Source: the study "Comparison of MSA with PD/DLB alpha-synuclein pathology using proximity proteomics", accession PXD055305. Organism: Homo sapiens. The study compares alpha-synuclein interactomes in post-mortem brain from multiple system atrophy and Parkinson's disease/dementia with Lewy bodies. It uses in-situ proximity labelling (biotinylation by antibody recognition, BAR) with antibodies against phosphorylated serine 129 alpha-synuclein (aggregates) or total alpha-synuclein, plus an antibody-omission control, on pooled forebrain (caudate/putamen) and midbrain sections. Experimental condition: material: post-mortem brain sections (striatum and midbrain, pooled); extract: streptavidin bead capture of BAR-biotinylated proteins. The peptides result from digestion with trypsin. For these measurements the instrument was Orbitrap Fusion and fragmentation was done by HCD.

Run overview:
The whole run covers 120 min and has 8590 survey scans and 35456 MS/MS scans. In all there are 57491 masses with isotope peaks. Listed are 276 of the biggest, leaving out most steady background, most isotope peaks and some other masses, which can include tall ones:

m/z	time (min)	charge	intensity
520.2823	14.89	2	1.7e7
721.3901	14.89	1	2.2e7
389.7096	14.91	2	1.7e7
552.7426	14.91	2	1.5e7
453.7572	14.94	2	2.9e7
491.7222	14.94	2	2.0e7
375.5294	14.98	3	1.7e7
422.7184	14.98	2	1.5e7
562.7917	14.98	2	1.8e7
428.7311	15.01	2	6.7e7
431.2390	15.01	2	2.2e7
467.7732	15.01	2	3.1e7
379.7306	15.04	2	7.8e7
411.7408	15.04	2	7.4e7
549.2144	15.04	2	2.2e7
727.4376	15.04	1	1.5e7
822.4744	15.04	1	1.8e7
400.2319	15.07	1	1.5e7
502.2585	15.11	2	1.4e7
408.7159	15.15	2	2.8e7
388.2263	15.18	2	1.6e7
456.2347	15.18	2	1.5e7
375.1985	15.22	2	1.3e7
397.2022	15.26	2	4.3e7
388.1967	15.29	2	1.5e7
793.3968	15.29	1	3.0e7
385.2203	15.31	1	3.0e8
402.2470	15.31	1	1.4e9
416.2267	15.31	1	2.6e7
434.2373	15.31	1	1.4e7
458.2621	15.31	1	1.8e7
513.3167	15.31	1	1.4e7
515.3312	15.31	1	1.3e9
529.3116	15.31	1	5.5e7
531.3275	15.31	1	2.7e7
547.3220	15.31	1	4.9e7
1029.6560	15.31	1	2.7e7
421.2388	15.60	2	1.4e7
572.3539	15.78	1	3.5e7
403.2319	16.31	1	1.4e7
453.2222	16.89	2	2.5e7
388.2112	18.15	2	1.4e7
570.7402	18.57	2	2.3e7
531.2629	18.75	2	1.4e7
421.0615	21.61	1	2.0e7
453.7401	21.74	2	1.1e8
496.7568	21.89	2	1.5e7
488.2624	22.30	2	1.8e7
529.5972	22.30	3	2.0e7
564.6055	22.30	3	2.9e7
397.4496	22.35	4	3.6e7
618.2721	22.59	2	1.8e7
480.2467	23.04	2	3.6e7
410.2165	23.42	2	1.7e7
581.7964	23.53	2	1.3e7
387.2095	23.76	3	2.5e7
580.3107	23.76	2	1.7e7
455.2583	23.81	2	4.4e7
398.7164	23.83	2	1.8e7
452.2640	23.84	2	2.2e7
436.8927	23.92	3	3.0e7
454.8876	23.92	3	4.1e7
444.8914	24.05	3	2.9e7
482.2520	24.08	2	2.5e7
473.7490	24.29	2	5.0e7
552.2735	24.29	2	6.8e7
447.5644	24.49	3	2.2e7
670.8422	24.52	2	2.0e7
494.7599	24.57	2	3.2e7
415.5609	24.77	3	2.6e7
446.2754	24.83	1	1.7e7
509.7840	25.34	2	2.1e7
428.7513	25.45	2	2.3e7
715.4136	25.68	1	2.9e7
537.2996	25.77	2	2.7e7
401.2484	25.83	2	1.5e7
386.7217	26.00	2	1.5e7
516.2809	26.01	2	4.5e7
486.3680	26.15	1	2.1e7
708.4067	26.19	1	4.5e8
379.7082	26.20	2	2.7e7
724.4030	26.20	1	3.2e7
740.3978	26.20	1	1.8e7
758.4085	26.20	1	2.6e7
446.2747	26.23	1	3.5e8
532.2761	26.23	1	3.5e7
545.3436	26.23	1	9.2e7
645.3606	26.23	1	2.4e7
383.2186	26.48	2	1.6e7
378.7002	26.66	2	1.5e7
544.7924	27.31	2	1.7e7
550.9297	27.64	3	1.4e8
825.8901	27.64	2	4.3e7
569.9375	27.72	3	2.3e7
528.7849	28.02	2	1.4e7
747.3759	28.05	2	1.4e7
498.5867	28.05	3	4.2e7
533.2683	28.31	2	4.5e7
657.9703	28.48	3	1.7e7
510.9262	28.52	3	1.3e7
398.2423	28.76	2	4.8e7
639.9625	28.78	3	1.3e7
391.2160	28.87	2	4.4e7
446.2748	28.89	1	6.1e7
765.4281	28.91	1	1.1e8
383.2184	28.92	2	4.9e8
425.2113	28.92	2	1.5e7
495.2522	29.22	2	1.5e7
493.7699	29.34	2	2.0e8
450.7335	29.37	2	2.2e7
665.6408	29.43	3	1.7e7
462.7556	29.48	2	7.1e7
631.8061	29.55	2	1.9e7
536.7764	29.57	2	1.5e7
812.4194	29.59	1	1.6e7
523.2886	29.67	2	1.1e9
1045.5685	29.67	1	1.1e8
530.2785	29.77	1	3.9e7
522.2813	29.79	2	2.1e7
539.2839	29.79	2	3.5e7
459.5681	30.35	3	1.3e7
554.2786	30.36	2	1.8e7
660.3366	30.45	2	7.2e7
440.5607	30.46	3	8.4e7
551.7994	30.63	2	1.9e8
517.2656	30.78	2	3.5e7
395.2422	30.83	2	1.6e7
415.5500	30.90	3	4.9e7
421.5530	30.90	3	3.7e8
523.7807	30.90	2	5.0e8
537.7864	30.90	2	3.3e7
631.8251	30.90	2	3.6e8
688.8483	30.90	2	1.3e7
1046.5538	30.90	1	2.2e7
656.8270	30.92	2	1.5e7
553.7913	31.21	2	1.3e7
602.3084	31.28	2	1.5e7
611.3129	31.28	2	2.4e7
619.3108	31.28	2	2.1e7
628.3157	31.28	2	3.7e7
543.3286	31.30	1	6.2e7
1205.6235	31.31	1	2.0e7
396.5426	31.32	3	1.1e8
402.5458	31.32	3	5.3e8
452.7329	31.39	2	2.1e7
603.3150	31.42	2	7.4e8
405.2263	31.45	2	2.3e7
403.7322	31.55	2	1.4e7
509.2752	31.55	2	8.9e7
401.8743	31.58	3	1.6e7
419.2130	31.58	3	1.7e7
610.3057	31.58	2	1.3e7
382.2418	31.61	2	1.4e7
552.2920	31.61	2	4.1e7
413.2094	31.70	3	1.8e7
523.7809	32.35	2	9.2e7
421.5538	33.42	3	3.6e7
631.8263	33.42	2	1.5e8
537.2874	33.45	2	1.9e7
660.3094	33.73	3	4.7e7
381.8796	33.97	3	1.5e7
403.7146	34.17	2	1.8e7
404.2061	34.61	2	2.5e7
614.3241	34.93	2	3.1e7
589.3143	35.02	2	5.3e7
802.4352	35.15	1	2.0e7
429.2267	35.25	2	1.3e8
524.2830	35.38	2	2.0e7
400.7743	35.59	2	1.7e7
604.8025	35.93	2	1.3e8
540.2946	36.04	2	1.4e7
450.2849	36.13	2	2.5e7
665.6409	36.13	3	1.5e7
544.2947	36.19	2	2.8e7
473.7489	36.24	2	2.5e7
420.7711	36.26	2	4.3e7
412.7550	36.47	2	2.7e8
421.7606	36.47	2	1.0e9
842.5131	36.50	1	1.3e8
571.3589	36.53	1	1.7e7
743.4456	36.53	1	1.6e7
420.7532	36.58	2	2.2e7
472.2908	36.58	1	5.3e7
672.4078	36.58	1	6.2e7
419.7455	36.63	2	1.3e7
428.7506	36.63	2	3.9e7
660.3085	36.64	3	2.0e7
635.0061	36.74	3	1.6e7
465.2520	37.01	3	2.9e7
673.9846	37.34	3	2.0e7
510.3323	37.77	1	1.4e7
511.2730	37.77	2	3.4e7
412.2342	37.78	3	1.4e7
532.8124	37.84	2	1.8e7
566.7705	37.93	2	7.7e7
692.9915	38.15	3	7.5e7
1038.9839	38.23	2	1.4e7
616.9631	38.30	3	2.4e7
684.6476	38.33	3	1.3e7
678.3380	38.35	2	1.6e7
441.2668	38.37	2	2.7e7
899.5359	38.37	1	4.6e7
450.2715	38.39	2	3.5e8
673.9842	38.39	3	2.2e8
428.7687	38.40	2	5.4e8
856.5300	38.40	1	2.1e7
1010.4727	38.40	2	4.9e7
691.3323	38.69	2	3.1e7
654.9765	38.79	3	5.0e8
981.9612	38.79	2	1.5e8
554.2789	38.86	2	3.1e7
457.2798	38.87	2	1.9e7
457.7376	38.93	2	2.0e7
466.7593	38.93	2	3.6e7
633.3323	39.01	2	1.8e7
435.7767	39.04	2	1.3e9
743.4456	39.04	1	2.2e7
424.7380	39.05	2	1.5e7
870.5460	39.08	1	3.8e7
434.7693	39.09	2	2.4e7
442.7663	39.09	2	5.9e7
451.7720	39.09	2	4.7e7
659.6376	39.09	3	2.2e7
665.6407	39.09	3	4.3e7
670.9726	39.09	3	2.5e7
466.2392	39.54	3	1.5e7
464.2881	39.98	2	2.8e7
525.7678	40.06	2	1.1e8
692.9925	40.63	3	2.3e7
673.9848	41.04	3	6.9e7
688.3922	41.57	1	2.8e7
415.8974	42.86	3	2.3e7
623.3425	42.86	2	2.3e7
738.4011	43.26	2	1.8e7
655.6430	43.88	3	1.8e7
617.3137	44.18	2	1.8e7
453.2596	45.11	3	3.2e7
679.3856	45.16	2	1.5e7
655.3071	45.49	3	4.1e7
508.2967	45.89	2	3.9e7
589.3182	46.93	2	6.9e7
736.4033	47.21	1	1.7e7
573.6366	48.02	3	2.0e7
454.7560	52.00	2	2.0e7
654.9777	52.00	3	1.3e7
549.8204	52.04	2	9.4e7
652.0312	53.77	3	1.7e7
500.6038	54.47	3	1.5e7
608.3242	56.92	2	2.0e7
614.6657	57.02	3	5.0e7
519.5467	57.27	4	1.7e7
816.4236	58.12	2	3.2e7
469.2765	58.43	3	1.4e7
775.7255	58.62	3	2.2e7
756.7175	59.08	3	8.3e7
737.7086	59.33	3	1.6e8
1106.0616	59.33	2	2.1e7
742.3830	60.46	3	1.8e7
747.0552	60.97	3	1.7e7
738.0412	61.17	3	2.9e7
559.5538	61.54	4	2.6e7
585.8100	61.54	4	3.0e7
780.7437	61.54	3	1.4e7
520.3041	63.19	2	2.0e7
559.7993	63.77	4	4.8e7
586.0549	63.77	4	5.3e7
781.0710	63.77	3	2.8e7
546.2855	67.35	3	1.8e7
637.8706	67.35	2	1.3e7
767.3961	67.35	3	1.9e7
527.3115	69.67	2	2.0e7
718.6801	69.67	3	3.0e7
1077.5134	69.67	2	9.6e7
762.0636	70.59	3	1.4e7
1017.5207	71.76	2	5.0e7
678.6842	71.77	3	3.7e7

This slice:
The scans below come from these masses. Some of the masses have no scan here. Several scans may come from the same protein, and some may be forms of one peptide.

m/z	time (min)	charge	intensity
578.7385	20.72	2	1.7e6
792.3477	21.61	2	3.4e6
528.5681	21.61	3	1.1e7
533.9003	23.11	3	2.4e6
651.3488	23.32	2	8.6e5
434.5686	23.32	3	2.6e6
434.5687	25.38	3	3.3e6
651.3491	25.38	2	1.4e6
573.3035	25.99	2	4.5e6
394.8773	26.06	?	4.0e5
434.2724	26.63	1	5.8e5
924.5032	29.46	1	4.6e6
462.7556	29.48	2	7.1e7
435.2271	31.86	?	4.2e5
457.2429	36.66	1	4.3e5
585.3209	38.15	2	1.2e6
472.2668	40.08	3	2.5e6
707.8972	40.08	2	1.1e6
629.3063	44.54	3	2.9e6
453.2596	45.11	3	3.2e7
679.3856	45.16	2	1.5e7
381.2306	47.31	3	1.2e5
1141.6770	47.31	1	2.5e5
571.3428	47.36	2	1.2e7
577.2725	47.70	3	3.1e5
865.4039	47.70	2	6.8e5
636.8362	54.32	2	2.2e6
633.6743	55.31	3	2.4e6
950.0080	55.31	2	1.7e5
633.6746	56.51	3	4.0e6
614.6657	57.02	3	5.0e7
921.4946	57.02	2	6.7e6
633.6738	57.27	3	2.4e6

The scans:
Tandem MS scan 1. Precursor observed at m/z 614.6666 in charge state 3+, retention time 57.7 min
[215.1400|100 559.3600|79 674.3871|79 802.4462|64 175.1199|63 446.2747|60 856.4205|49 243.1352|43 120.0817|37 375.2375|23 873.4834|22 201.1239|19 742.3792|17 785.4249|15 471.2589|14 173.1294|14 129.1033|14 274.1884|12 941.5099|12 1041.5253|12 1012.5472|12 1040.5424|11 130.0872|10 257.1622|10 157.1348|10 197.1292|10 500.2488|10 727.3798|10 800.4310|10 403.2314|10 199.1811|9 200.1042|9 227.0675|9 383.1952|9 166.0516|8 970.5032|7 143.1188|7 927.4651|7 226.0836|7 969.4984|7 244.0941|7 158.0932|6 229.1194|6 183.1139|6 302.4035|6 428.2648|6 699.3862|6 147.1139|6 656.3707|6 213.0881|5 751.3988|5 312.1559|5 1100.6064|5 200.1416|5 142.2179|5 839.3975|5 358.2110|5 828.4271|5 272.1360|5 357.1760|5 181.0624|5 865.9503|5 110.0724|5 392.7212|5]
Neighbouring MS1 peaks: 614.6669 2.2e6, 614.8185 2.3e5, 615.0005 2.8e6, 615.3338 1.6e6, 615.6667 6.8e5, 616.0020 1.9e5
Proposed sequence: LEVERDNLAQDLATVR
Reliability: 0.99
Ion assignments:
y_1: 175.1199
y_2: 274.1884
y_3: 375.2375
y_4: 446.2747
y_5: 559.3600
y_6: 674.3871
y_7: 802.4462
y_8: 873.4834
y_10: 1100.6064
y_14++: 800.4310
b_2: 243.1352
b_6: 742.3792
b_7: 856.4205
b_8: 969.4984
b_9: 1040.5424
y_1-NH3: 158.0932
y_2-NH3: 257.1622
y_3-NH3: 358.2110
y_4-H2O: 428.2648
y_6-H2O: 656.3707
y_7-NH3: 785.4249
y_7-H2O++: 392.7212
b_7-NH3: 839.3975
a_2: 215.1400
a_7: 828.4271
a_8: 941.5099
a_9: 1012.5472
int TV-CO: 173.1294
int TV-H2O: 183.1139
int AQ: 200.1042
int TV: 201.1239
int EV: 229.1194
int QD: 244.0941
int RD: 272.1360
int QDL: 357.1760
int VERD: 500.2488
b_8 isotope: 970.5032

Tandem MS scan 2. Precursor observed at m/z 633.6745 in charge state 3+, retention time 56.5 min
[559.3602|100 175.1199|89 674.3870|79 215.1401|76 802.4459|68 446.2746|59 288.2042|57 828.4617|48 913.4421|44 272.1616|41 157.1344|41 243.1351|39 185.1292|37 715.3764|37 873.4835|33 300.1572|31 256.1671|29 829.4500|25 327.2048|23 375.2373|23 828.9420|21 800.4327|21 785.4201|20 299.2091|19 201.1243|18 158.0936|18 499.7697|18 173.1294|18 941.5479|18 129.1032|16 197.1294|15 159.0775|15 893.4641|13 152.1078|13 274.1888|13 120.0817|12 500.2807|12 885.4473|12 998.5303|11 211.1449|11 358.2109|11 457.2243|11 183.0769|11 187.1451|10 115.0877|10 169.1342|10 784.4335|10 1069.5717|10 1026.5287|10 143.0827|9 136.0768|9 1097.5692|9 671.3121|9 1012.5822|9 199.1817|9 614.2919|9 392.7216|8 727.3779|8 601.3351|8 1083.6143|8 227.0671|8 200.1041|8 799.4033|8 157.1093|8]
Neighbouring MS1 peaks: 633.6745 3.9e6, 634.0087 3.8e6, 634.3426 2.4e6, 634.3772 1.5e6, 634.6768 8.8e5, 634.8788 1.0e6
Proposed sequence: LEVERD[Carbamidomethyl]NLAQDLATVR
Reliability: 0.35
Also possible: LEVE[Carbamidomethyl]RDNLAQDLATVR 0.25; LE[Carbamidomethyl]VERDNLAQDLATVR 0.10
Ion assignments under the best match:
y_1: 175.1199
y_2: 274.1888
y_3: 375.2373
y_4: 446.2746
y_5: 559.3602
y_6: 674.3870
y_7: 802.4459
y_8: 873.4835
y_14++: 828.9420
y_15++: 893.4641
b_2: 243.1351
b_6: 799.4033
b_7: 913.4421
b_7++: 457.2243
b_8: 1026.5287
b_9: 1097.5692
b_12++: 727.3779
y_1-H2O: 157.1093
y_1-NH3: 158.0936
y_3-NH3: 358.2109
y_7-H2O: 784.4335
y_7-NH3: 785.4201
y_7-H2O++: 392.7216
a_2: 215.1401
a_7: 885.4473
a_8: 998.5303
a_9: 1069.5717
int LA-CO: 157.1344
int TV-CO: 173.1294
int LA: 185.1292
int AQ: 200.1041
int TV: 201.1243
int ATV: 272.1616
int DLA: 300.1572
y_14++ isotope: 829.4500

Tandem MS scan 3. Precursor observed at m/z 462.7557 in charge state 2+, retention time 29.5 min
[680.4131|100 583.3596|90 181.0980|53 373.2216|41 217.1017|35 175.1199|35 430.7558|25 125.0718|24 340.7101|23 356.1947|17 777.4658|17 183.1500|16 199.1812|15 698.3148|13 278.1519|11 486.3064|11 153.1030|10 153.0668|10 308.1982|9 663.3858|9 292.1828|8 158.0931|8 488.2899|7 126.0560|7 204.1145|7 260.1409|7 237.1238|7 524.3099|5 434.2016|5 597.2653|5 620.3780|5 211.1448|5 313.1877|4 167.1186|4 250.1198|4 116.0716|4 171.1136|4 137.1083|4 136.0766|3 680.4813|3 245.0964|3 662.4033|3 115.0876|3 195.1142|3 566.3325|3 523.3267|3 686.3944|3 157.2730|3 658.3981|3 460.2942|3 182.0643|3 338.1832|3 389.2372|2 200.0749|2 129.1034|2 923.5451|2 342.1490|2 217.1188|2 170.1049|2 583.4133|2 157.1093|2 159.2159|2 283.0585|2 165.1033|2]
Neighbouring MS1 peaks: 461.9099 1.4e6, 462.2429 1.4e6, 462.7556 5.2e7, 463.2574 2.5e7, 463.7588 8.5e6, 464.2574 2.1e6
Proposed sequence: M[Oxidation]PPPLPTR
Reliability: 0.99
Ion assignments:
y_1: 175.1199
y_3: 373.2216
y_4: 486.3064
y_5: 583.3596
y_5++: 292.1828
y_6: 680.4131
y_6++: 340.7101
y_7: 777.4658
y_7++: 389.2372
b_2: 245.0964
b_3: 342.1490
y_1-H2O: 157.1093
y_1-NH3: 158.0931
y_3-NH3: 356.1947
y_5-NH3: 566.3325
y_6-H2O: 662.4033
y_6-NH3: 663.3858
b_2-CH4SO: 181.0980
b_3-CH4SO: 278.1519
b_5-CH4SO: 488.2899
b_7-CH4SO: 686.3944
a_2: 217.1017
precursor-CH4SO++: 430.7558
int PP-CO: 167.1186
int PL-CO: 183.1500
int PP: 195.1142
int PL: 211.1448
int PPL: 308.1982

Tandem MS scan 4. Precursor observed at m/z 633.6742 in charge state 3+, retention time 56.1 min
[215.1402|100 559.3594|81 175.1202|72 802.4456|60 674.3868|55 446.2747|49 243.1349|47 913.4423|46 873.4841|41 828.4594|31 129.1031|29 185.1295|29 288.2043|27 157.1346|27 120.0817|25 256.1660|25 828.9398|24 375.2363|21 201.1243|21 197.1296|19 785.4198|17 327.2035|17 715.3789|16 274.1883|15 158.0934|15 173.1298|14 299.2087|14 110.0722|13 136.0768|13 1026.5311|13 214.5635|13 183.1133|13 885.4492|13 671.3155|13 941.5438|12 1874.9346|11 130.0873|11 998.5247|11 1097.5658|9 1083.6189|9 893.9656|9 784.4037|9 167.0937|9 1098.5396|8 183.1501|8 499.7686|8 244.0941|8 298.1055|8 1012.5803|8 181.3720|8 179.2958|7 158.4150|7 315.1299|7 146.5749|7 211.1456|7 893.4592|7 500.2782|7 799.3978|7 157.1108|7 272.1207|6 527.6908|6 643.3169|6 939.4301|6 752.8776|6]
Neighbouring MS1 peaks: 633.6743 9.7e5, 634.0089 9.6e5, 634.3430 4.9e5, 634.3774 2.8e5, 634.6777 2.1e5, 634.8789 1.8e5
Proposed sequence: LEVERD[Carbamidomethyl]NLAQDLATVR
Reliability: 0.40
Also possible: LEVE[Carbamidomethyl]RDNLAQDLATVR 0.30
Ion assignments under the best match:
y_1: 175.1202
y_2: 274.1883
y_3: 375.2363
y_4: 446.2747
y_5: 559.3594
y_6: 674.3868
y_7: 802.4456
y_8: 873.4841
y_14++: 828.9398
y_15++: 893.4592
b_2: 243.1349
b_6: 799.3978
b_7: 913.4423
b_8: 1026.5311
b_9: 1097.5658
y_1-H2O: 157.1108
y_1-NH3: 158.0934
y_7-NH3: 785.4198
a_2: 215.1402
a_7: 885.4492
int LA-CO: 157.1346
int TV-CO: 173.1298
int TV-H2O: 183.1133
int LA: 185.1295
int TV: 201.1243
int QD: 244.0941
int AQD: 315.1299
y_15++ isotope: 893.9656

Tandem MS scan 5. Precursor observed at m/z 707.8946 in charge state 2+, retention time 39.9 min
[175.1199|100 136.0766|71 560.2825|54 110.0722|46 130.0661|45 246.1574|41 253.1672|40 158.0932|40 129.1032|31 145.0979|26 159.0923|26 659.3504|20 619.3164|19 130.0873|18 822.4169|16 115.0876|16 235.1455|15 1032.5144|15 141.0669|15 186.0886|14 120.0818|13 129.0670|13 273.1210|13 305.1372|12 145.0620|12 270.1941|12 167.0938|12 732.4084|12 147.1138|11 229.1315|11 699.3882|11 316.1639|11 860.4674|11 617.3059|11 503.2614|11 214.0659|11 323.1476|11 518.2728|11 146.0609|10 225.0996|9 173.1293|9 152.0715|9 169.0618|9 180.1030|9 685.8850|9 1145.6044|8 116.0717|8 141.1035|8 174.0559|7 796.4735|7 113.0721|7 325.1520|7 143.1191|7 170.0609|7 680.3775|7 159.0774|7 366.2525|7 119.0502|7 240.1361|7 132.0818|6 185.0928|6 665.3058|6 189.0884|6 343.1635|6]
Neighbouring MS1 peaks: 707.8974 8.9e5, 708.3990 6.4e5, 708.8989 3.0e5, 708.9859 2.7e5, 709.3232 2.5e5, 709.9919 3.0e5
Proposed sequence: LRLD[Carbamidomethyl]QLTANSAR
Reliability: 0.90
Ion assignments:
y_1: 175.1199
y_2: 246.1574
y_5: 518.2728
y_6: 619.3164
y_7: 732.4084
y_8: 860.4674
y_9: 1032.5144
y_10: 1145.6044
b_2: 270.1941
b_6: 796.4735
y_1-NH3: 158.0932
y_2-NH3: 229.1315
y_3-NH3: 316.1639
b_2-NH3: 253.1672
b_3-NH3: 366.2525
precursor-NH3++: 699.3882
int ANS: 273.1210

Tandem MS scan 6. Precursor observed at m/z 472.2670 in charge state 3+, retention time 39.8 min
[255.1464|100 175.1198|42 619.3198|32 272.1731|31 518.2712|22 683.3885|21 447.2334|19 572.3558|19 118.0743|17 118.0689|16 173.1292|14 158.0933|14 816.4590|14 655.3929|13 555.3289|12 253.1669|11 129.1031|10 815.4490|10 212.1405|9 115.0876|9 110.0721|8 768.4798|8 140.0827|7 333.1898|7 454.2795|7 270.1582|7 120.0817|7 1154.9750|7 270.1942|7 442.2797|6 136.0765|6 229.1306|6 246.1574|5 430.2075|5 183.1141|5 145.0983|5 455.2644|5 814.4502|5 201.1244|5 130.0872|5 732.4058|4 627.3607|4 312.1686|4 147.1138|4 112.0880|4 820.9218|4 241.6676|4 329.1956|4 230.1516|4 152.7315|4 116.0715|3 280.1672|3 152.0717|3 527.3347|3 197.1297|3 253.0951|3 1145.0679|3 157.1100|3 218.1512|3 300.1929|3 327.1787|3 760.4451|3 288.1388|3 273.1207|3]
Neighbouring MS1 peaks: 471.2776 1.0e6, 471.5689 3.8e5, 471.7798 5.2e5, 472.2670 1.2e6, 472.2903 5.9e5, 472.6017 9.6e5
Same neutral mass as scan 5, at another charge and at about the same time. The peaks in common include scan 5's b_2, y_1, y_2, y_5, y_6 and y_7.
Proposed sequence: LRLD[Carbamidomethyl]QLTANSAR
Reliability: 0.70
Ion assignments:
y_1: 175.1198
y_2: 246.1574
y_3: 333.1898
y_4: 447.2334
y_5: 518.2712
y_6: 619.3198
y_7: 732.4058
b_2: 270.1942
b_4: 555.3289
b_5: 683.3885
y_1-H2O: 157.1100
y_1-NH3: 158.0933
y_2-NH3: 229.1306
y_4-NH3: 430.2075
b_2-NH3: 253.1669
a_4: 527.3347
a_5: 655.3929
int ANS: 273.1207
imm R-NH3: 112.0880

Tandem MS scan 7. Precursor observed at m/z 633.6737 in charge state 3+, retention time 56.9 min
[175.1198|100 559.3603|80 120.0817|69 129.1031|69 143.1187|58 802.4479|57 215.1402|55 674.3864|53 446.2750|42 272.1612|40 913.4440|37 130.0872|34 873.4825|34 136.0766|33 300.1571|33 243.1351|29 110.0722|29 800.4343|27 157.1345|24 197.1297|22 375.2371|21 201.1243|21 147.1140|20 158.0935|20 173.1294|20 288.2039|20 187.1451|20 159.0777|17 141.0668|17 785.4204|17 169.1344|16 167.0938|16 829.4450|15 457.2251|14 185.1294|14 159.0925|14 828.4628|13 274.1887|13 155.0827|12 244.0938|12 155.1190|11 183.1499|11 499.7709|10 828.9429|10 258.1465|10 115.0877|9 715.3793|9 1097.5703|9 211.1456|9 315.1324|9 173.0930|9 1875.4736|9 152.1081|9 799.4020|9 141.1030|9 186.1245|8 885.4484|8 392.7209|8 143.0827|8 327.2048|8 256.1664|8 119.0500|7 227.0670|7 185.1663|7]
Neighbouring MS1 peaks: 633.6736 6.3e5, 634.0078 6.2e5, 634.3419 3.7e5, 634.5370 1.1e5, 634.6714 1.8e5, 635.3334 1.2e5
Proposed sequence: [Carbamidomethyl]-LEVERDNLAQDLATVR
Reliability: 0.30
Also possible: LE[Carbamidomethyl]VERDNLAQDLATVR 0.15; LEVERD[Carbamidomethyl]NLAQDLATVR 0.15; LEVE[Carbamidomethyl]RDNLAQDLATVR 0.10
Ion assignments under the best match:
y_1: 175.1198
y_2: 274.1887
y_3: 375.2371
y_4: 446.2750
y_5: 559.3603
y_6: 674.3864
y_7: 802.4479
y_8: 873.4825
y_14++: 800.4343
b_2: 300.1571
b_6: 799.4020
b_7: 913.4440
b_7++: 457.2251
b_9: 1097.5703
y_1-NH3: 158.0935
y_7-NH3: 785.4204
y_7-H2O++: 392.7209
a_1: 143.1187
a_2: 272.1612
a_7: 885.4484
int AT-H2O: 155.0827
int LA-CO: 157.1345
int AT: 173.0930
int TV-CO: 173.1294
int LA: 185.1294
int TV: 201.1243
int QD: 244.0938
int AQD: 315.1324

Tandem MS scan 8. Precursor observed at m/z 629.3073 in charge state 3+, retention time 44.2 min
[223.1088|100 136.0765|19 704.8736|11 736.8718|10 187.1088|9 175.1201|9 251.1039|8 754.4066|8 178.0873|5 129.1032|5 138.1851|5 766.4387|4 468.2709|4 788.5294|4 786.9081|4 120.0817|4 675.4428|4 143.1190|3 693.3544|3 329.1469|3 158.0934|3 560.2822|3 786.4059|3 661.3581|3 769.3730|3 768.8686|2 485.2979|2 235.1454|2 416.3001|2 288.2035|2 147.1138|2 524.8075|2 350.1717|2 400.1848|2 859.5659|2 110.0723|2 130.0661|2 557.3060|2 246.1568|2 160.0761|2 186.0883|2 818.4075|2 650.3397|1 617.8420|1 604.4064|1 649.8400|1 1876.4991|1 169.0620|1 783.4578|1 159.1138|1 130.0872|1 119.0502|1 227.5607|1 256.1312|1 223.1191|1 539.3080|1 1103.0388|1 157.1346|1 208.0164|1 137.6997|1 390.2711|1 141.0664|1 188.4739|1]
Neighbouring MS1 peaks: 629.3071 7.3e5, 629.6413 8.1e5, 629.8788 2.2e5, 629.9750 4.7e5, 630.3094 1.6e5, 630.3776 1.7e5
Proposed sequence: SYVSSGEM[Dioxidation]MVGGLAPGRR
Reliability: 0.20
Also possible: SYVSSGEMM[Dioxidation]VGGLAPGRR 0.15
Ion assignments under the best match:
y_1: 175.1201
y_4: 485.2979
y_8: 783.4578
y_15++: 768.8686
y_16++: 818.4075
b_2: 251.1039
b_3: 350.1717
y_1-NH3: 158.0934
y_4-NH3: 468.2709
y_5-NH3: 539.3080
y_8-NH3: 766.4387
a_2: 223.1088
int VS-CO: 159.1138
int VS: 187.1088
imm Y: 136.0765
y_15++ isotope: 769.3730

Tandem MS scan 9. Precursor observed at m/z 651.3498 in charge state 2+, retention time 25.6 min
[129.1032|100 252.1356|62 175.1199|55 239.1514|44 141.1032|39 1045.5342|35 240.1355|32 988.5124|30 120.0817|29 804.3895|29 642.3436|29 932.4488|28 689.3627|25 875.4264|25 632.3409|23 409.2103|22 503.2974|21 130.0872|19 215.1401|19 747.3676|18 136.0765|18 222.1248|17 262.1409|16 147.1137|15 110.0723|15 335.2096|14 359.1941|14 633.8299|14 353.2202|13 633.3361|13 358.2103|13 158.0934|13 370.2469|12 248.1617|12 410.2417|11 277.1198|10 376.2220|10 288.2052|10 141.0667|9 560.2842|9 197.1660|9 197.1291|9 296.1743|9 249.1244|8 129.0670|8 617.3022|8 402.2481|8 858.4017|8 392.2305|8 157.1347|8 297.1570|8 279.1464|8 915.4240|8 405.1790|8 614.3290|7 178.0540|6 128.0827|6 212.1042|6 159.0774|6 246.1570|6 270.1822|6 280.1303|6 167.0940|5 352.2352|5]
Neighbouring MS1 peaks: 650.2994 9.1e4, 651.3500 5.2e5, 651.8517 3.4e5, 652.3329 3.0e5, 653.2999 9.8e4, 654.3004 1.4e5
Proposed sequence: QKLQD[Carbamidomethyl]ETNLR
Reliability: 0.65
Also possible: QKLQDE[Carbamidomethyl]TNLR 0.10
Ion assignments under the best match:
y_1: 175.1199
y_2: 288.2052
y_3: 402.2481
y_4: 503.2974
y_5: 632.3409
y_6: 804.3895
y_7: 932.4488
y_8: 1045.5342
b_3: 370.2469
y_1-NH3: 158.0934
y_5-H2O: 614.3290
y_7-NH3: 915.4240
b_2-H2O: 239.1514
b_2-NH3: 240.1355
b_3-H2O: 352.2352
b_3-NH3: 353.2202
precursor-H2O++: 642.3436

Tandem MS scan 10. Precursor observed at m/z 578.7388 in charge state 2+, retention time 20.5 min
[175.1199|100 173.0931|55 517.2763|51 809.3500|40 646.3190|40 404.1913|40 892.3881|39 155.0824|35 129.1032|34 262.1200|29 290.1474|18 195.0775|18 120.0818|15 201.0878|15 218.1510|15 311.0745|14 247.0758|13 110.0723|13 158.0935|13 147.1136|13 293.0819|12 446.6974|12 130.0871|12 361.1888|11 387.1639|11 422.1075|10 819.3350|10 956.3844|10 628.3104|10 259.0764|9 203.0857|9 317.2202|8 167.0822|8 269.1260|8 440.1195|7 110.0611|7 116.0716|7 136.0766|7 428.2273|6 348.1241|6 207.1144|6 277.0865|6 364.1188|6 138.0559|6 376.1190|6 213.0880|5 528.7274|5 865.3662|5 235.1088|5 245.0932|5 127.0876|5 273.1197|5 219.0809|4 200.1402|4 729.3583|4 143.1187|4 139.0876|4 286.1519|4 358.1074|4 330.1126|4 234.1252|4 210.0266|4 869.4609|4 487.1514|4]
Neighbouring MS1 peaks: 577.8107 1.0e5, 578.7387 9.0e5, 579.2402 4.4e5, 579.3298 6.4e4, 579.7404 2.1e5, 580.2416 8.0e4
Proposed sequence: AEM[Oxidation]M[Dioxidation]ELNDR
Reliability: 0.90
Ion assignments:
y_1: 175.1199
y_2: 290.1474
y_3: 404.1913
y_4: 517.2763
y_5: 646.3190
y_6: 809.3500
y_7: 956.3844
b_2: 201.0878
b_3: 348.1241
y_1-NH3: 158.0935
y_2-NH3: 273.1197
y_3-NH3: 387.1639
y_5-H2O: 628.3104
y_7-CH4SO: 892.3881
b_3-H2O: 330.1126
a_2: 173.0931
int EM[Oxidation]-H2O: 259.0764
int EM[Oxidation]: 277.0865
int M[Dioxidation]E: 293.0819
int M[Oxidation]M[Dioxidation]: 311.0745
int EM[Oxidation]M[Dioxidation]-H2O: 422.1075
int EM[Oxidation]M[Dioxidation]: 440.1195

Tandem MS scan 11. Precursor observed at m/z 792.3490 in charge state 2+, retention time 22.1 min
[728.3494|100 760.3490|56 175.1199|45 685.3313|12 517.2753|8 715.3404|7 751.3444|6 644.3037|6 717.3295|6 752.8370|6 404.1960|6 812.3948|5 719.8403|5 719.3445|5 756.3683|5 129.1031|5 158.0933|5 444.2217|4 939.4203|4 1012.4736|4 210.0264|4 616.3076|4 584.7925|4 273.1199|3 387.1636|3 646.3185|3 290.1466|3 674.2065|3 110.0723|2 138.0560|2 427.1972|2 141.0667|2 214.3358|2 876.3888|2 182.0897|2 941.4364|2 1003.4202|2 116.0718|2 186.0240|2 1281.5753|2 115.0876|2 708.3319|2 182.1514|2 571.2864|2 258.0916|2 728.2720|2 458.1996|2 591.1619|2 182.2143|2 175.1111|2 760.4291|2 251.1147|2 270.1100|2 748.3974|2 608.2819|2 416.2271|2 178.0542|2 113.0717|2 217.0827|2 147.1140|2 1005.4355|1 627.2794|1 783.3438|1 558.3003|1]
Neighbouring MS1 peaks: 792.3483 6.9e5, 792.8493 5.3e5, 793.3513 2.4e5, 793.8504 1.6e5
Compared with scan 10, the neutral mass is about 427.22 Da heavier. Shared peaks include that scan's y_1, y_2, y_4 and y_5.
Proposed sequence: ASERAEM[Oxidation]M[Oxidation]ELNDR
Reliability: 0.99
Ion assignments:
y_1: 175.1199
y_2: 290.1466
y_4: 517.2753
y_5: 646.3185
b_4: 444.2217
b_6: 644.3037
y_1-NH3: 158.0933
y_2-NH3: 273.1199
y_3-NH3: 387.1636
y_7-CH4SO: 876.3888
y_8-CH4SO: 1005.4355
b_2-H2O: 141.0667
b_3-H2O: 270.1100
b_4-NH3: 427.1972
b_6-NH3: 627.2794
b_9-CH4SO: 1003.4202
a_4: 416.2271
a_6: 616.3076
precursor-CH4SO++: 760.3490
precursor-H2O++: 783.3438

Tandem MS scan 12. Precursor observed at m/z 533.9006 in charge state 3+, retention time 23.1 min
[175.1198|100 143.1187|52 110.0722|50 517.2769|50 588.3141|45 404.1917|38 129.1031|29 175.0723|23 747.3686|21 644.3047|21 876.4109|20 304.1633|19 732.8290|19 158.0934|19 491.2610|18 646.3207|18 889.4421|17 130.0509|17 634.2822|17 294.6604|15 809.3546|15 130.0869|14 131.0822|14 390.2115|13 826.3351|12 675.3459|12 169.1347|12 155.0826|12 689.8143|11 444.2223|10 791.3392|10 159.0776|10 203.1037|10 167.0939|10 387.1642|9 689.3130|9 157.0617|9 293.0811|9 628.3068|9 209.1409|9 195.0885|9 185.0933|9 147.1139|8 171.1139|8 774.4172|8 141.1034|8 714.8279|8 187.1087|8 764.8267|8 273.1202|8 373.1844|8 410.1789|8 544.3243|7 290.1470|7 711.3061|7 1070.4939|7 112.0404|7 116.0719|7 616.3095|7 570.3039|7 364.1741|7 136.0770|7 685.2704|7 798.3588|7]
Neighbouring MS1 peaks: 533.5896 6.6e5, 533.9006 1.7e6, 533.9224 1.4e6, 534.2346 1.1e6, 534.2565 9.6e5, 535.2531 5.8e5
Compared with scan 11, this peptide measures about 16.00 Da heavier. Recurring here: scan 11's b_4, b_6, y_1, y_2, y_4 and y_5.
Proposed sequence: ASERAEM[Oxidation]M[Dioxidation]ELNDR
Reliability: 0.90
Ion assignments:
y_1: 175.1198
y_2: 290.1470
y_3: 404.1917
y_4: 517.2769
y_5: 646.3207
y_6: 809.3546
y_12++: 764.8267
b_2: 159.0776
b_4: 444.2223
b_6: 644.3047
b_7: 791.3392
y_1-NH3: 158.0934
y_2-NH3: 273.1202
y_3-NH3: 387.1642
y_5-H2O: 628.3068
y_12-CH4SO++: 732.8290
a_2: 131.0822
a_6: 616.3095
int SER: 373.1844

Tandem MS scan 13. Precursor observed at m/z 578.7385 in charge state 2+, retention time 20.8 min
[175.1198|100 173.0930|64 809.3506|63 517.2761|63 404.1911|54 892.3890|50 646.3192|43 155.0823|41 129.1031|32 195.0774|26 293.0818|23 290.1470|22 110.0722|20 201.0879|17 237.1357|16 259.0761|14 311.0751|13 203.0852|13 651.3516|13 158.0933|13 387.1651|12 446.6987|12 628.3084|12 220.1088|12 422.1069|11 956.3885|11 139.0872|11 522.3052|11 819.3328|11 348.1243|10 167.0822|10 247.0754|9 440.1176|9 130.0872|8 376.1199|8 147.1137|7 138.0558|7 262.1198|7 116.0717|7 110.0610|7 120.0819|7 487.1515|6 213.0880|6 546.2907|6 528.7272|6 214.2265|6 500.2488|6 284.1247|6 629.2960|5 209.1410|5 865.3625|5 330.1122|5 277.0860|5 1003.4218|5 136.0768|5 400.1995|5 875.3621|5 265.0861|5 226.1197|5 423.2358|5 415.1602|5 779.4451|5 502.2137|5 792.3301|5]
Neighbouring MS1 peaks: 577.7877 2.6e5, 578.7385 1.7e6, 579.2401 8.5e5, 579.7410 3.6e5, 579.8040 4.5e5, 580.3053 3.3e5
Same precursor as scan 10 and at about the same time. The peaks in common include that scan's b_3, y_1, y_2, y_3, y_4, y_5, y_6 and y_7.
Proposed sequence: AEM[Oxidation]M[Dioxidation]ELNDR
Reliability: 0.90
Ion assignments:
y_1: 175.1198
y_2: 290.1470
y_3: 404.1911
y_4: 517.2761
y_5: 646.3192
y_6: 809.3506
y_7: 956.3885
b_2: 201.0879
b_3: 348.1243
y_1-NH3: 158.0933
y_3-NH3: 387.1651
y_4-NH3: 500.2488
y_5-H2O: 628.3084
y_5-NH3: 629.2960
y_6-NH3: 792.3301
y_7-CH4SO: 892.3890
b_3-CH4SO: 284.1247
b_3-H2O: 330.1122
a_2: 173.0930
int EM[Oxidation]-H2O: 259.0761
int M[Dioxidation]E-CO: 265.0861
int EM[Oxidation]: 277.0860
int M[Dioxidation]E: 293.0818
int M[Oxidation]M[Dioxidation]: 311.0751
int EM[Oxidation]M[Dioxidation]-H2O: 422.1069
int EM[Oxidation]M[Dioxidation]: 440.1176

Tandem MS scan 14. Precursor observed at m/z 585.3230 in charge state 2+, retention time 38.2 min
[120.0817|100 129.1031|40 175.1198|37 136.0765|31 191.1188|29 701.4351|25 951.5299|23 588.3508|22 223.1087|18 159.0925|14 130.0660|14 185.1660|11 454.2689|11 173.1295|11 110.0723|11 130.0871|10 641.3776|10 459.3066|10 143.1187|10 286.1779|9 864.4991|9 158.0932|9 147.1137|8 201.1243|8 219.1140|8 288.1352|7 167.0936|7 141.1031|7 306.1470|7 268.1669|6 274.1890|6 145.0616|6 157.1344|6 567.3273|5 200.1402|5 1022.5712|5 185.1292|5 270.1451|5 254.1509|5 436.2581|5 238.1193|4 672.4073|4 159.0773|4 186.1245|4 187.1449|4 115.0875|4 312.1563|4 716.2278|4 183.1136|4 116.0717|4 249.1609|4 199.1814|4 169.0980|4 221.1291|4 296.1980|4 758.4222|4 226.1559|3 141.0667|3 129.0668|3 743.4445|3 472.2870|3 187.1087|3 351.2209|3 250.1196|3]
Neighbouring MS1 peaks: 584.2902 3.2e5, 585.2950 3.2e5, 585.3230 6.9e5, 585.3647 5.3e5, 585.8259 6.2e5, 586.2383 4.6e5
Proposed sequence: FASYIEK[Carbamidomethyl]VR
Reliability: 0.65
Also possible: FASYIE[Carbamidomethyl]KVR 0.10
Ion assignments under the best match:
y_1: 175.1198
y_2: 274.1890
y_3: 459.3066
y_4: 588.3508
y_5: 701.4351
y_5++: 351.2209
y_6: 864.4991
y_7: 951.5299
y_8: 1022.5712
b_2: 219.1140
b_3: 306.1470
y_1-NH3: 158.0932
b_3-H2O: 288.1352
a_2: 191.1188
int AS-H2O: 141.0667
int AS: 159.0773
imm F: 120.0817
imm Y: 136.0765

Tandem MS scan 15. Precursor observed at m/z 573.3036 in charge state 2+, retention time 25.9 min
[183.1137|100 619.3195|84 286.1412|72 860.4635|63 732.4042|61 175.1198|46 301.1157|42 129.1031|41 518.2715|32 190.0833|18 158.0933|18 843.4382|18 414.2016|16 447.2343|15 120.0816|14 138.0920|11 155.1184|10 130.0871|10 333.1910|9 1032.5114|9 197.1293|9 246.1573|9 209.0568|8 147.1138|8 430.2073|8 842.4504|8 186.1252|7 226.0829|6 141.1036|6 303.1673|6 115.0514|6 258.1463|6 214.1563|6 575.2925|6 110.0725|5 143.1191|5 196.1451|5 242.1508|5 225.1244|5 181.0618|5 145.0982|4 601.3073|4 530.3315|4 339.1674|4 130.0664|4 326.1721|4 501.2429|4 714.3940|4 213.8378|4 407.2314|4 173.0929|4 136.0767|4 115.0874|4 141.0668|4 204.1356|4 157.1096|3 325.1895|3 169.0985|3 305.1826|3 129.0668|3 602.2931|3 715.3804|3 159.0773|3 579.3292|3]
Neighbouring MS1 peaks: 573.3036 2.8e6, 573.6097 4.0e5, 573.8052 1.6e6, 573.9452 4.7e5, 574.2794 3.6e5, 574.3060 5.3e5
Against scan 5, this peptide measures about 269.18 Da lighter. Shared peaks include scan 5's y_1, y_2, y_5, y_6, y_7, y_8 and y_9.
Proposed sequence: LD[Carbamidomethyl]QLTANSAR
Reliability: 0.85
Ion assignments:
y_1: 175.1198
y_2: 246.1573
y_3: 333.1910
y_4: 447.2343
y_5: 518.2715
y_6: 619.3195
y_7: 732.4042
y_8: 860.4635
y_9: 1032.5114
b_2: 286.1412
b_3: 414.2016
y_1-H2O: 157.1096
y_1-NH3: 158.0933
y_4-NH3: 430.2073
y_5-NH3: 501.2429
y_6-H2O: 601.3073
y_6-NH3: 602.2931
y_7-H2O: 714.3940
y_7-NH3: 715.3804
y_8-H2O: 842.4504
y_8-NH3: 843.4382
a_2: 258.1463
int SA-H2O: 141.0668
int TA-CO: 145.0982
int SA: 159.0773
int TA: 173.0929
int QL-CO: 214.1563
int QL: 242.1508
int D[Carbamidomethyl]Q: 301.1157

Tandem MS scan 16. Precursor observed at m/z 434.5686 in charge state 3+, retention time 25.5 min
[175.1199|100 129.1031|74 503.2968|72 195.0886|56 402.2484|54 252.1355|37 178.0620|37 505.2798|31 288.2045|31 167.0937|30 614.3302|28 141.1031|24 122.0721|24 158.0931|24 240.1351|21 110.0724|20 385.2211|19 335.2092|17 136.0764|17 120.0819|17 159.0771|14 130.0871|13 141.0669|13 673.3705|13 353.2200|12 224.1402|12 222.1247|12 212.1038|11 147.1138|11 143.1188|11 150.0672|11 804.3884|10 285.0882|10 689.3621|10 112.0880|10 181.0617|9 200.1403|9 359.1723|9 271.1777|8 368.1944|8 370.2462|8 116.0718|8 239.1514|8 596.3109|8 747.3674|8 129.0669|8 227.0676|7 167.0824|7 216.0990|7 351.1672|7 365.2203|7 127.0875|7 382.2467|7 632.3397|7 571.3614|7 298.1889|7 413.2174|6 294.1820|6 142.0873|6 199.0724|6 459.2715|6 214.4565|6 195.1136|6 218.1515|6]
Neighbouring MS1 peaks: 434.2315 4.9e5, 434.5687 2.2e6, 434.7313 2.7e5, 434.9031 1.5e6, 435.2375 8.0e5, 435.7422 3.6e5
Proposed sequence: QKLQD[Carbamidomethyl]ETNLR
Reliability: 0.50
Also possible: QKLQDE[Carbamidomethyl]TNLR 0.25
Ion assignments under the best match:
y_1: 175.1199
y_2: 288.2045
y_3: 402.2484
y_4: 503.2968
y_5: 632.3397
y_6: 804.3884
b_3: 370.2462
y_1-NH3: 158.0931
y_2-NH3: 271.1777
y_3-NH3: 385.2211
y_5-H2O: 614.3302
b_2-H2O: 239.1514
b_2-NH3: 240.1351
b_3-NH3: 353.2200
imm R-NH3: 112.0880

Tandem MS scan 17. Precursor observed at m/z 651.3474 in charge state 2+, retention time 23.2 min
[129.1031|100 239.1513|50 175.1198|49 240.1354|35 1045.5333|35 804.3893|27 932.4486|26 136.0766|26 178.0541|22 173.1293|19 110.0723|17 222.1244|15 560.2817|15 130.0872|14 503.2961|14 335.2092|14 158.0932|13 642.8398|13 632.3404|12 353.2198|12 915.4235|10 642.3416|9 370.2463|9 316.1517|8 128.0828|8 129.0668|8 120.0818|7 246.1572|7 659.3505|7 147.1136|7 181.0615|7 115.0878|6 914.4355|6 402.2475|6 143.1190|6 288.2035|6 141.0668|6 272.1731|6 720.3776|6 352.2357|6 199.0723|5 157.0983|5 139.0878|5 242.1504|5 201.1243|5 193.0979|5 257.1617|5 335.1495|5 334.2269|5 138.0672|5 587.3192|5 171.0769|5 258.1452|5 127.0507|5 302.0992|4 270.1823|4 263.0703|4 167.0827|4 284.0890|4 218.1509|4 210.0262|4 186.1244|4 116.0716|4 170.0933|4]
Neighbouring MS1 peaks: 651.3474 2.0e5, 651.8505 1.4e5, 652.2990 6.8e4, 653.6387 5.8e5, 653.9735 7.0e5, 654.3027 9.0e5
Proposed sequence: QKLQD[Carbamidomethyl]ETNLR
Reliability: 0.75
Ion assignments:
y_1: 175.1198
y_2: 288.2035
y_3: 402.2475
y_4: 503.2961
y_5: 632.3404
y_6: 804.3893
y_7: 932.4486
y_8: 1045.5333
y_9++: 587.3192
b_2: 257.1617
b_3: 370.2463
y_1-NH3: 158.0932
y_7-H2O: 914.4355
y_7-NH3: 915.4235
b_2-H2O: 239.1513
b_2-NH3: 240.1354
b_3-H2O: 352.2357
b_3-NH3: 353.2198
precursor-H2O++: 642.3416
precursor-NH3++: 642.8398
int LQ: 242.1504
int D[Carbamidomethyl]E-H2O: 284.0890
int D[Carbamidomethyl]E: 302.0992

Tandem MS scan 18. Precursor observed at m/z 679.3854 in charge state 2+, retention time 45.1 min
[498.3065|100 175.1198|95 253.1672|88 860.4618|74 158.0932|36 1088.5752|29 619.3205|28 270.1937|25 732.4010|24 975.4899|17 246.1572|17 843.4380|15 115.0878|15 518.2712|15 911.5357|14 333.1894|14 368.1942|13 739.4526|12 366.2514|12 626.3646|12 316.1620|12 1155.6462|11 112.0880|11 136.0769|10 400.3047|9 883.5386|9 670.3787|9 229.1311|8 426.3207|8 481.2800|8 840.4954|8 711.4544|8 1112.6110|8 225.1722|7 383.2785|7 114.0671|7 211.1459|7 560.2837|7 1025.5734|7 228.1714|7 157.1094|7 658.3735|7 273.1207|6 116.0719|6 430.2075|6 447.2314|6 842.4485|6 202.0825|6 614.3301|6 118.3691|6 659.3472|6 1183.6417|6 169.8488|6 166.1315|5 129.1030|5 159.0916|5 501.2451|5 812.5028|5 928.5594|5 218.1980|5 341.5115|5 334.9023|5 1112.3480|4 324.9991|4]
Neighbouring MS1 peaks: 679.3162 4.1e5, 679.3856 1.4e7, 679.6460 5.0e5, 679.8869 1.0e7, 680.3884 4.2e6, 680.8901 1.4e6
Against scan 5, the neutral mass is about 57.02 Da lighter. The peaks in common include scan 5's b_2, y_1, y_2, y_5, y_6, y_7 and y_8. Moved by the same mass: scan 5's b_6 to 739.4526, y_9 to 975.4899, y_10 to 1088.5752.
Proposed sequence: LRLDQLTANSAR
Reliability: 0.99
Ion assignments:
y_1: 175.1198
y_2: 246.1572
y_3: 333.1894
y_4: 447.2314
y_5: 518.2712
y_6: 619.3205
y_7: 732.4010
y_8: 860.4618
y_9: 975.4899
y_10: 1088.5752
b_2: 270.1937
b_3: 383.2785
b_4: 498.3065
b_5: 626.3646
b_6: 739.4526
b_7: 840.4954
b_8: 911.5357
b_9: 1025.5734
b_10: 1112.6110
b_11: 1183.6417
y_1-H2O: 157.1094
y_1-NH3: 158.0932
y_2-NH3: 229.1311
y_3-NH3: 316.1620
y_4-NH3: 430.2075
y_5-NH3: 501.2451
y_8-H2O: 842.4485
y_8-NH3: 843.4380
y_11-NH3++: 614.3301
b_2-NH3: 253.1672
b_3-NH3: 366.2514
b_4-NH3: 481.2800
a_6: 711.4544
a_7: 812.5028
a_8: 883.5386
a_11: 1155.6462
precursor-H2O++: 670.3787
int NS: 202.0825
int ANS: 273.1207
imm R-NH3: 112.0880

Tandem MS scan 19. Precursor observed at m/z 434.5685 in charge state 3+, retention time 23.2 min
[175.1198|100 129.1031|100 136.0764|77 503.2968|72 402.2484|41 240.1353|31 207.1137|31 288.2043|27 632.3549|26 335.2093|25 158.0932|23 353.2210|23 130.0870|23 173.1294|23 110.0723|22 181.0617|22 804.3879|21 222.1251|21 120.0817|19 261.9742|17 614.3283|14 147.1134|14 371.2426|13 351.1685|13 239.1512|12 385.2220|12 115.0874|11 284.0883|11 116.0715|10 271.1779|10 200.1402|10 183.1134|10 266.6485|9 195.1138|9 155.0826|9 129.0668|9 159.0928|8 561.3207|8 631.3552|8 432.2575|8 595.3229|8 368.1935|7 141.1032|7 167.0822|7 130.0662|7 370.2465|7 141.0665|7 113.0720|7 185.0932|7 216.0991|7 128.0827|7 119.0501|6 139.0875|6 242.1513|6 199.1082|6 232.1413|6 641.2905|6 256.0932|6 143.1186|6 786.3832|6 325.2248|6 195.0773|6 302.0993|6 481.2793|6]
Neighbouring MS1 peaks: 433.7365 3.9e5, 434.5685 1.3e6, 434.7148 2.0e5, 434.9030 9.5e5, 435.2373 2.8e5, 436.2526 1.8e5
Proposed sequence: QKLQDE[Carbamidomethyl]TNLR
Reliability: 0.40
Also possible: QKLQD[Carbamidomethyl]ETNLR 0.35
Ion assignments under the best match:
y_1: 175.1198
y_2: 288.2043
y_3: 402.2484
y_4: 503.2968
y_6: 804.3879
b_3: 370.2465
y_1-NH3: 158.0932
y_2-NH3: 271.1779
y_3-NH3: 385.2220
y_6-H2O: 786.3832
b_2-H2O: 239.1512
b_2-NH3: 240.1353
b_3-NH3: 353.2210
b_4-NH3: 481.2793
b_5-H2O: 595.3229

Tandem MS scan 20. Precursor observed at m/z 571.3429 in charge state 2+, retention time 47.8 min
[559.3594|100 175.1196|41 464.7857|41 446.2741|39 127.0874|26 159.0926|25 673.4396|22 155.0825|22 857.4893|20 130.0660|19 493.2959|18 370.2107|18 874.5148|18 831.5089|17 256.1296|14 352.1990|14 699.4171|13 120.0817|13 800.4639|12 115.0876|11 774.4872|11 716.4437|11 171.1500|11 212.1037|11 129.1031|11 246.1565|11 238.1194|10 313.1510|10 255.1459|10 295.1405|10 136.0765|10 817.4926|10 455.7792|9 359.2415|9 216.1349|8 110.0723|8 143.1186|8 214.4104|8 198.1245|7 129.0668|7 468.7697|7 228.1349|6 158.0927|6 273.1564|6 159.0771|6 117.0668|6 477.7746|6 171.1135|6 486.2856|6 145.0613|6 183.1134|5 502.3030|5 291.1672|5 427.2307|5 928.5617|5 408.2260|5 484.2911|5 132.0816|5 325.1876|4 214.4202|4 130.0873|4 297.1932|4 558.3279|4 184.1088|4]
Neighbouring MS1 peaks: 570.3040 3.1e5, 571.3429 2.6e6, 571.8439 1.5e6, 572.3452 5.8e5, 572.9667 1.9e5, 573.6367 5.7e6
Proposed sequence: LGPGTR[Deamidated]LSLAR
Reliability: 0.90
Ion assignments:
y_1: 175.1196
y_2: 246.1565
y_3: 359.2415
y_4: 446.2741
y_5: 559.3594
y_6: 716.4437
y_7: 817.4926
y_8: 874.5148
y_9++: 486.2856
b_2: 171.1135
b_4: 325.1876
y_1-NH3: 158.0927
y_6-NH3: 699.4171
y_7-NH3: 800.4639
y_8-NH3: 857.4893
y_9-NH3++: 477.7746
b_5-H2O: 408.2260
a_2: 143.1186
a_4: 297.1932
int GP-CO: 127.0874
int GP: 155.0825
int GT: 159.0771
int GPG: 212.1037
int PGT-H2O: 238.1194
int PGT: 256.1296
int GPGT: 313.1510

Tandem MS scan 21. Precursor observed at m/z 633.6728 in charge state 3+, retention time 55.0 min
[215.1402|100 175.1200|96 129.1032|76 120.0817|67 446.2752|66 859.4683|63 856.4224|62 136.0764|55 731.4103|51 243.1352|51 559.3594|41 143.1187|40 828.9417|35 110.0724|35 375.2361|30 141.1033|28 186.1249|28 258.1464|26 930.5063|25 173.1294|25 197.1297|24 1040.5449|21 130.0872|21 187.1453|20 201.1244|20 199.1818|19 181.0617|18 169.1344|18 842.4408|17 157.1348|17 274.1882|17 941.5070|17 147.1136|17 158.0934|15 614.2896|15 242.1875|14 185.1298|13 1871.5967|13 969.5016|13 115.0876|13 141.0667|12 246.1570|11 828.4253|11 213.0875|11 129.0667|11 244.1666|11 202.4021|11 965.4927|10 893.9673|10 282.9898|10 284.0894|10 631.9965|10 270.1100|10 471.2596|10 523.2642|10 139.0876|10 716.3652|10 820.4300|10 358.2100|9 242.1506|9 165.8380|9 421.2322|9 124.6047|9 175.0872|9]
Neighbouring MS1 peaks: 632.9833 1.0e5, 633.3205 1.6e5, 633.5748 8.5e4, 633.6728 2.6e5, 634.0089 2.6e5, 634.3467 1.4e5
Compared with scan 1, this peptide measures about 57.02 Da heavier. The peaks in common include that scan's b_7, b_8, b_9, y_1, y_2, y_3, y_4 and y_5. Shifted by that mass, divided by the ion's charge: that scan's y_6 to 731.4103, y_7 to 859.4683, y_8 to 930.5063, y_14++ to 828.9417.
Proposed sequence: LEVERDNLAQD[Carbamidomethyl]LATVR
Reliability: 0.90
Ion assignments:
y_1: 175.1200
y_2: 274.1882
y_3: 375.2361
y_4: 446.2752
y_5: 559.3594
y_6: 731.4103
y_7: 859.4683
y_8: 930.5063
y_14++: 828.9417
b_2: 243.1352
b_7: 856.4224
b_8: 969.5016
b_9: 1040.5449
y_1-NH3: 158.0934
y_3-NH3: 358.2100
y_7-NH3: 842.4408
y_7-H2O++: 421.2322
y_14-NH3++: 820.4300
a_2: 215.1402
a_7: 828.4253
a_8: 941.5070
int LA-CO: 157.1348
int TV-CO: 173.1294
int LA: 185.1298
int TV: 201.1244

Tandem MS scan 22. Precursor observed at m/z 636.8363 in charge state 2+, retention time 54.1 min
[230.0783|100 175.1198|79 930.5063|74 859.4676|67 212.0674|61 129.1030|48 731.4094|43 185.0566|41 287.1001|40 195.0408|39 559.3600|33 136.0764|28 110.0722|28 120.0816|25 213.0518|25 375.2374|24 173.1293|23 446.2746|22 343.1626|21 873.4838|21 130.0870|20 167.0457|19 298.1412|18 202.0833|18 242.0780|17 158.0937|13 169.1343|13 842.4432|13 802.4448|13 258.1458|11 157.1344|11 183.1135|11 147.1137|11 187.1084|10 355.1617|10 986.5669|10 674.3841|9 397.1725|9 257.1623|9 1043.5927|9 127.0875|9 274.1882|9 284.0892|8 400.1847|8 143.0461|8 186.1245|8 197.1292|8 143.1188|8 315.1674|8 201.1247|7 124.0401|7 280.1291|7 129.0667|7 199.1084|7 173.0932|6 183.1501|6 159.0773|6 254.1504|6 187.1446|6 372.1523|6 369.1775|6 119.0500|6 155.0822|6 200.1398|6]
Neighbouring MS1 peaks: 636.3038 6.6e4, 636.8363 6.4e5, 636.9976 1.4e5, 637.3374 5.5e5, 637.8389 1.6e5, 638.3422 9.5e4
Relative to scan 1, the neutral mass is about 569.32 Da lighter. Recurring here: that scan's y_1, y_2, y_3, y_4 and y_5.
Proposed sequence: DNLAQD[Carbamidomethyl]LATVR
Reliability: 0.75
Ion assignments:
y_1: 175.1198
y_2: 274.1882
y_3: 375.2374
y_4: 446.2746
y_5: 559.3600
y_6: 731.4094
y_7: 859.4676
y_8: 930.5063
y_9: 1043.5927
b_2: 230.0783
b_3: 343.1626
y_1-NH3: 158.0937
y_2-NH3: 257.1623
y_7-NH3: 842.4432
b_2-H2O: 212.0674
b_2-NH3: 213.0518
b_4-NH3: 397.1725
a_2: 202.0833
a_3: 315.1674
int AT-H2O: 155.0822
int AT: 173.0932
int TV-CO: 173.1293
int TV-H2O: 183.1135
int TV: 201.1247
int AQD[Carbamidomethyl]: 372.1523

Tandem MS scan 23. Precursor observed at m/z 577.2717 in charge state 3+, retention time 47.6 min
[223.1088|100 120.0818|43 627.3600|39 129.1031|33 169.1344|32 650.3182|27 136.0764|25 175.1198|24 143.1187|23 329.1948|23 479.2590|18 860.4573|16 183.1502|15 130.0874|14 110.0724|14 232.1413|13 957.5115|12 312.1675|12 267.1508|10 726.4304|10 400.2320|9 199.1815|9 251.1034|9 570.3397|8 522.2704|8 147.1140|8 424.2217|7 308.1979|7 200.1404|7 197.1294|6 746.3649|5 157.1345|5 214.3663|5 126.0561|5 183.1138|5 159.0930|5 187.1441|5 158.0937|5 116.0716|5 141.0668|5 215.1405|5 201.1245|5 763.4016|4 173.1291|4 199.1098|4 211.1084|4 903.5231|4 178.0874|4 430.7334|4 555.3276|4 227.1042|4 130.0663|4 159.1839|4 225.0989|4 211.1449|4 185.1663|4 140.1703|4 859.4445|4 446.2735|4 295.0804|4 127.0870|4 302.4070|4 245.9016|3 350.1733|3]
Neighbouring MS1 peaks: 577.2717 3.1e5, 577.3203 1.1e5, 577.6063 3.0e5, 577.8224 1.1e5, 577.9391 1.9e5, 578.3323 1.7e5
Proposed sequence: SYVSSGEM[Oxidation]M[Oxidation]VGGLAPGR
Reliability: 0.99
Ion assignments:
y_1: 175.1198
y_2: 232.1413
y_3: 329.1948
y_4: 400.2320
y_6: 570.3397
y_7: 627.3600
y_8: 726.4304
b_2: 251.1034
b_3: 350.1733
y_1-NH3: 158.0937
y_3-NH3: 312.1675
a_2: 223.1088
imm Y: 136.0764

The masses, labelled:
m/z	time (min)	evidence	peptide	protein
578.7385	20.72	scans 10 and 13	AEM[Oxidation]M[Dioxidation]ELNDR	GFAP
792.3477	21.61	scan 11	ASERAEM[Oxidation]M[Oxidation]ELNDR	GFAP
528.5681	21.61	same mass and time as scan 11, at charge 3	ASERAEM[Oxidation]M[Oxidation]ELNDR	GFAP
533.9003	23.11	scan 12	ASERAEM[Oxidation]M[Dioxidation]ELNDR	GFAP
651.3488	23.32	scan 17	QKLQD[Carbamidomethyl]ETNLR (uncertain)	GFAP, if the peptide is right
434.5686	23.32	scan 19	QKLQDE[Carbamidomethyl]TNLR (only a guess)	GFAP, if the peptide is right
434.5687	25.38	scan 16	QKLQD[Carbamidomethyl]ETNLR (only a guess)	GFAP, if the peptide is right
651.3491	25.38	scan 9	QKLQD[Carbamidomethyl]ETNLR (uncertain)	GFAP, if the peptide is right
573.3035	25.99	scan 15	LD[Carbamidomethyl]QLTANSAR	GFAP
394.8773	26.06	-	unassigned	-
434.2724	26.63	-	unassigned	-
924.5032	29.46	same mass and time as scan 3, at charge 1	M[Oxidation]PPPLPTR	GFAP
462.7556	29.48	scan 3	M[Oxidation]PPPLPTR	GFAP
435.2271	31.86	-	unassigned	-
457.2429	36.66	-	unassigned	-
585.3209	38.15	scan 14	FASYIEK[Carbamidomethyl]VR (uncertain)	GFAP, if the peptide is right
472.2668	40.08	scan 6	LRLD[Carbamidomethyl]QLTANSAR (uncertain)	GFAP, if the peptide is right
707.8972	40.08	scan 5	LRLD[Carbamidomethyl]QLTANSAR	GFAP
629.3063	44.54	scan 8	SYVSSGEM[Dioxidation]MVGGLAPGRR (only a guess)	GFAP, if the peptide is right
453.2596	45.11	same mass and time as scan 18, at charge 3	LRLDQLTANSAR	GFAP
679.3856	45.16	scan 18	LRLDQLTANSAR	GFAP
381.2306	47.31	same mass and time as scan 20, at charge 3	LGPGTR[Deamidated]LSLAR	GFAP
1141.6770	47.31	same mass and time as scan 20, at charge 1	LGPGTR[Deamidated]LSLAR	GFAP
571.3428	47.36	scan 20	LGPGTR[Deamidated]LSLAR	GFAP
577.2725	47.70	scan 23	SYVSSGEM[Oxidation]M[Oxidation]VGGLAPGR	GFAP
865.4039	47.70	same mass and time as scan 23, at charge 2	SYVSSGEM[Oxidation]M[Oxidation]VGGLAPGR	GFAP
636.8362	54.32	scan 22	DNLAQD[Carbamidomethyl]LATVR (uncertain)	GFAP, if the peptide is right
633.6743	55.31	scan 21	LEVERDNLAQD[Carbamidomethyl]LATVR	GFAP
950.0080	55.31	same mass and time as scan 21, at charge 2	LEVERDNLAQD[Carbamidomethyl]LATVR	GFAP
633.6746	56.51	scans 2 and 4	LEVERD[Carbamidomethyl]NLAQDLATVR (only a guess)	GFAP, if the peptide is right
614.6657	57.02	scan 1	LEVERDNLAQDLATVR	GFAP
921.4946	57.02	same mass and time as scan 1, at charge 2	LEVERDNLAQDLATVR	GFAP
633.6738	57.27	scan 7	[Carbamidomethyl]-LEVERDNLAQDLATVR (only a guess)	GFAP, if the peptide is right

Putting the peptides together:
- Scans 1, 3, 5, 10, 11, 12, 13, 15, 18, 20, 21 and 23: 8 peptides of Glial fibrillary acidic protein (GFAP, P14136). These scans cover residues 13-29, 31-49, 67-79 and 125-152 of its 432 residues. Scans 2, 4, 6, 7, 8, 9, 14, 16, 17, 19 and 22 may belong here too.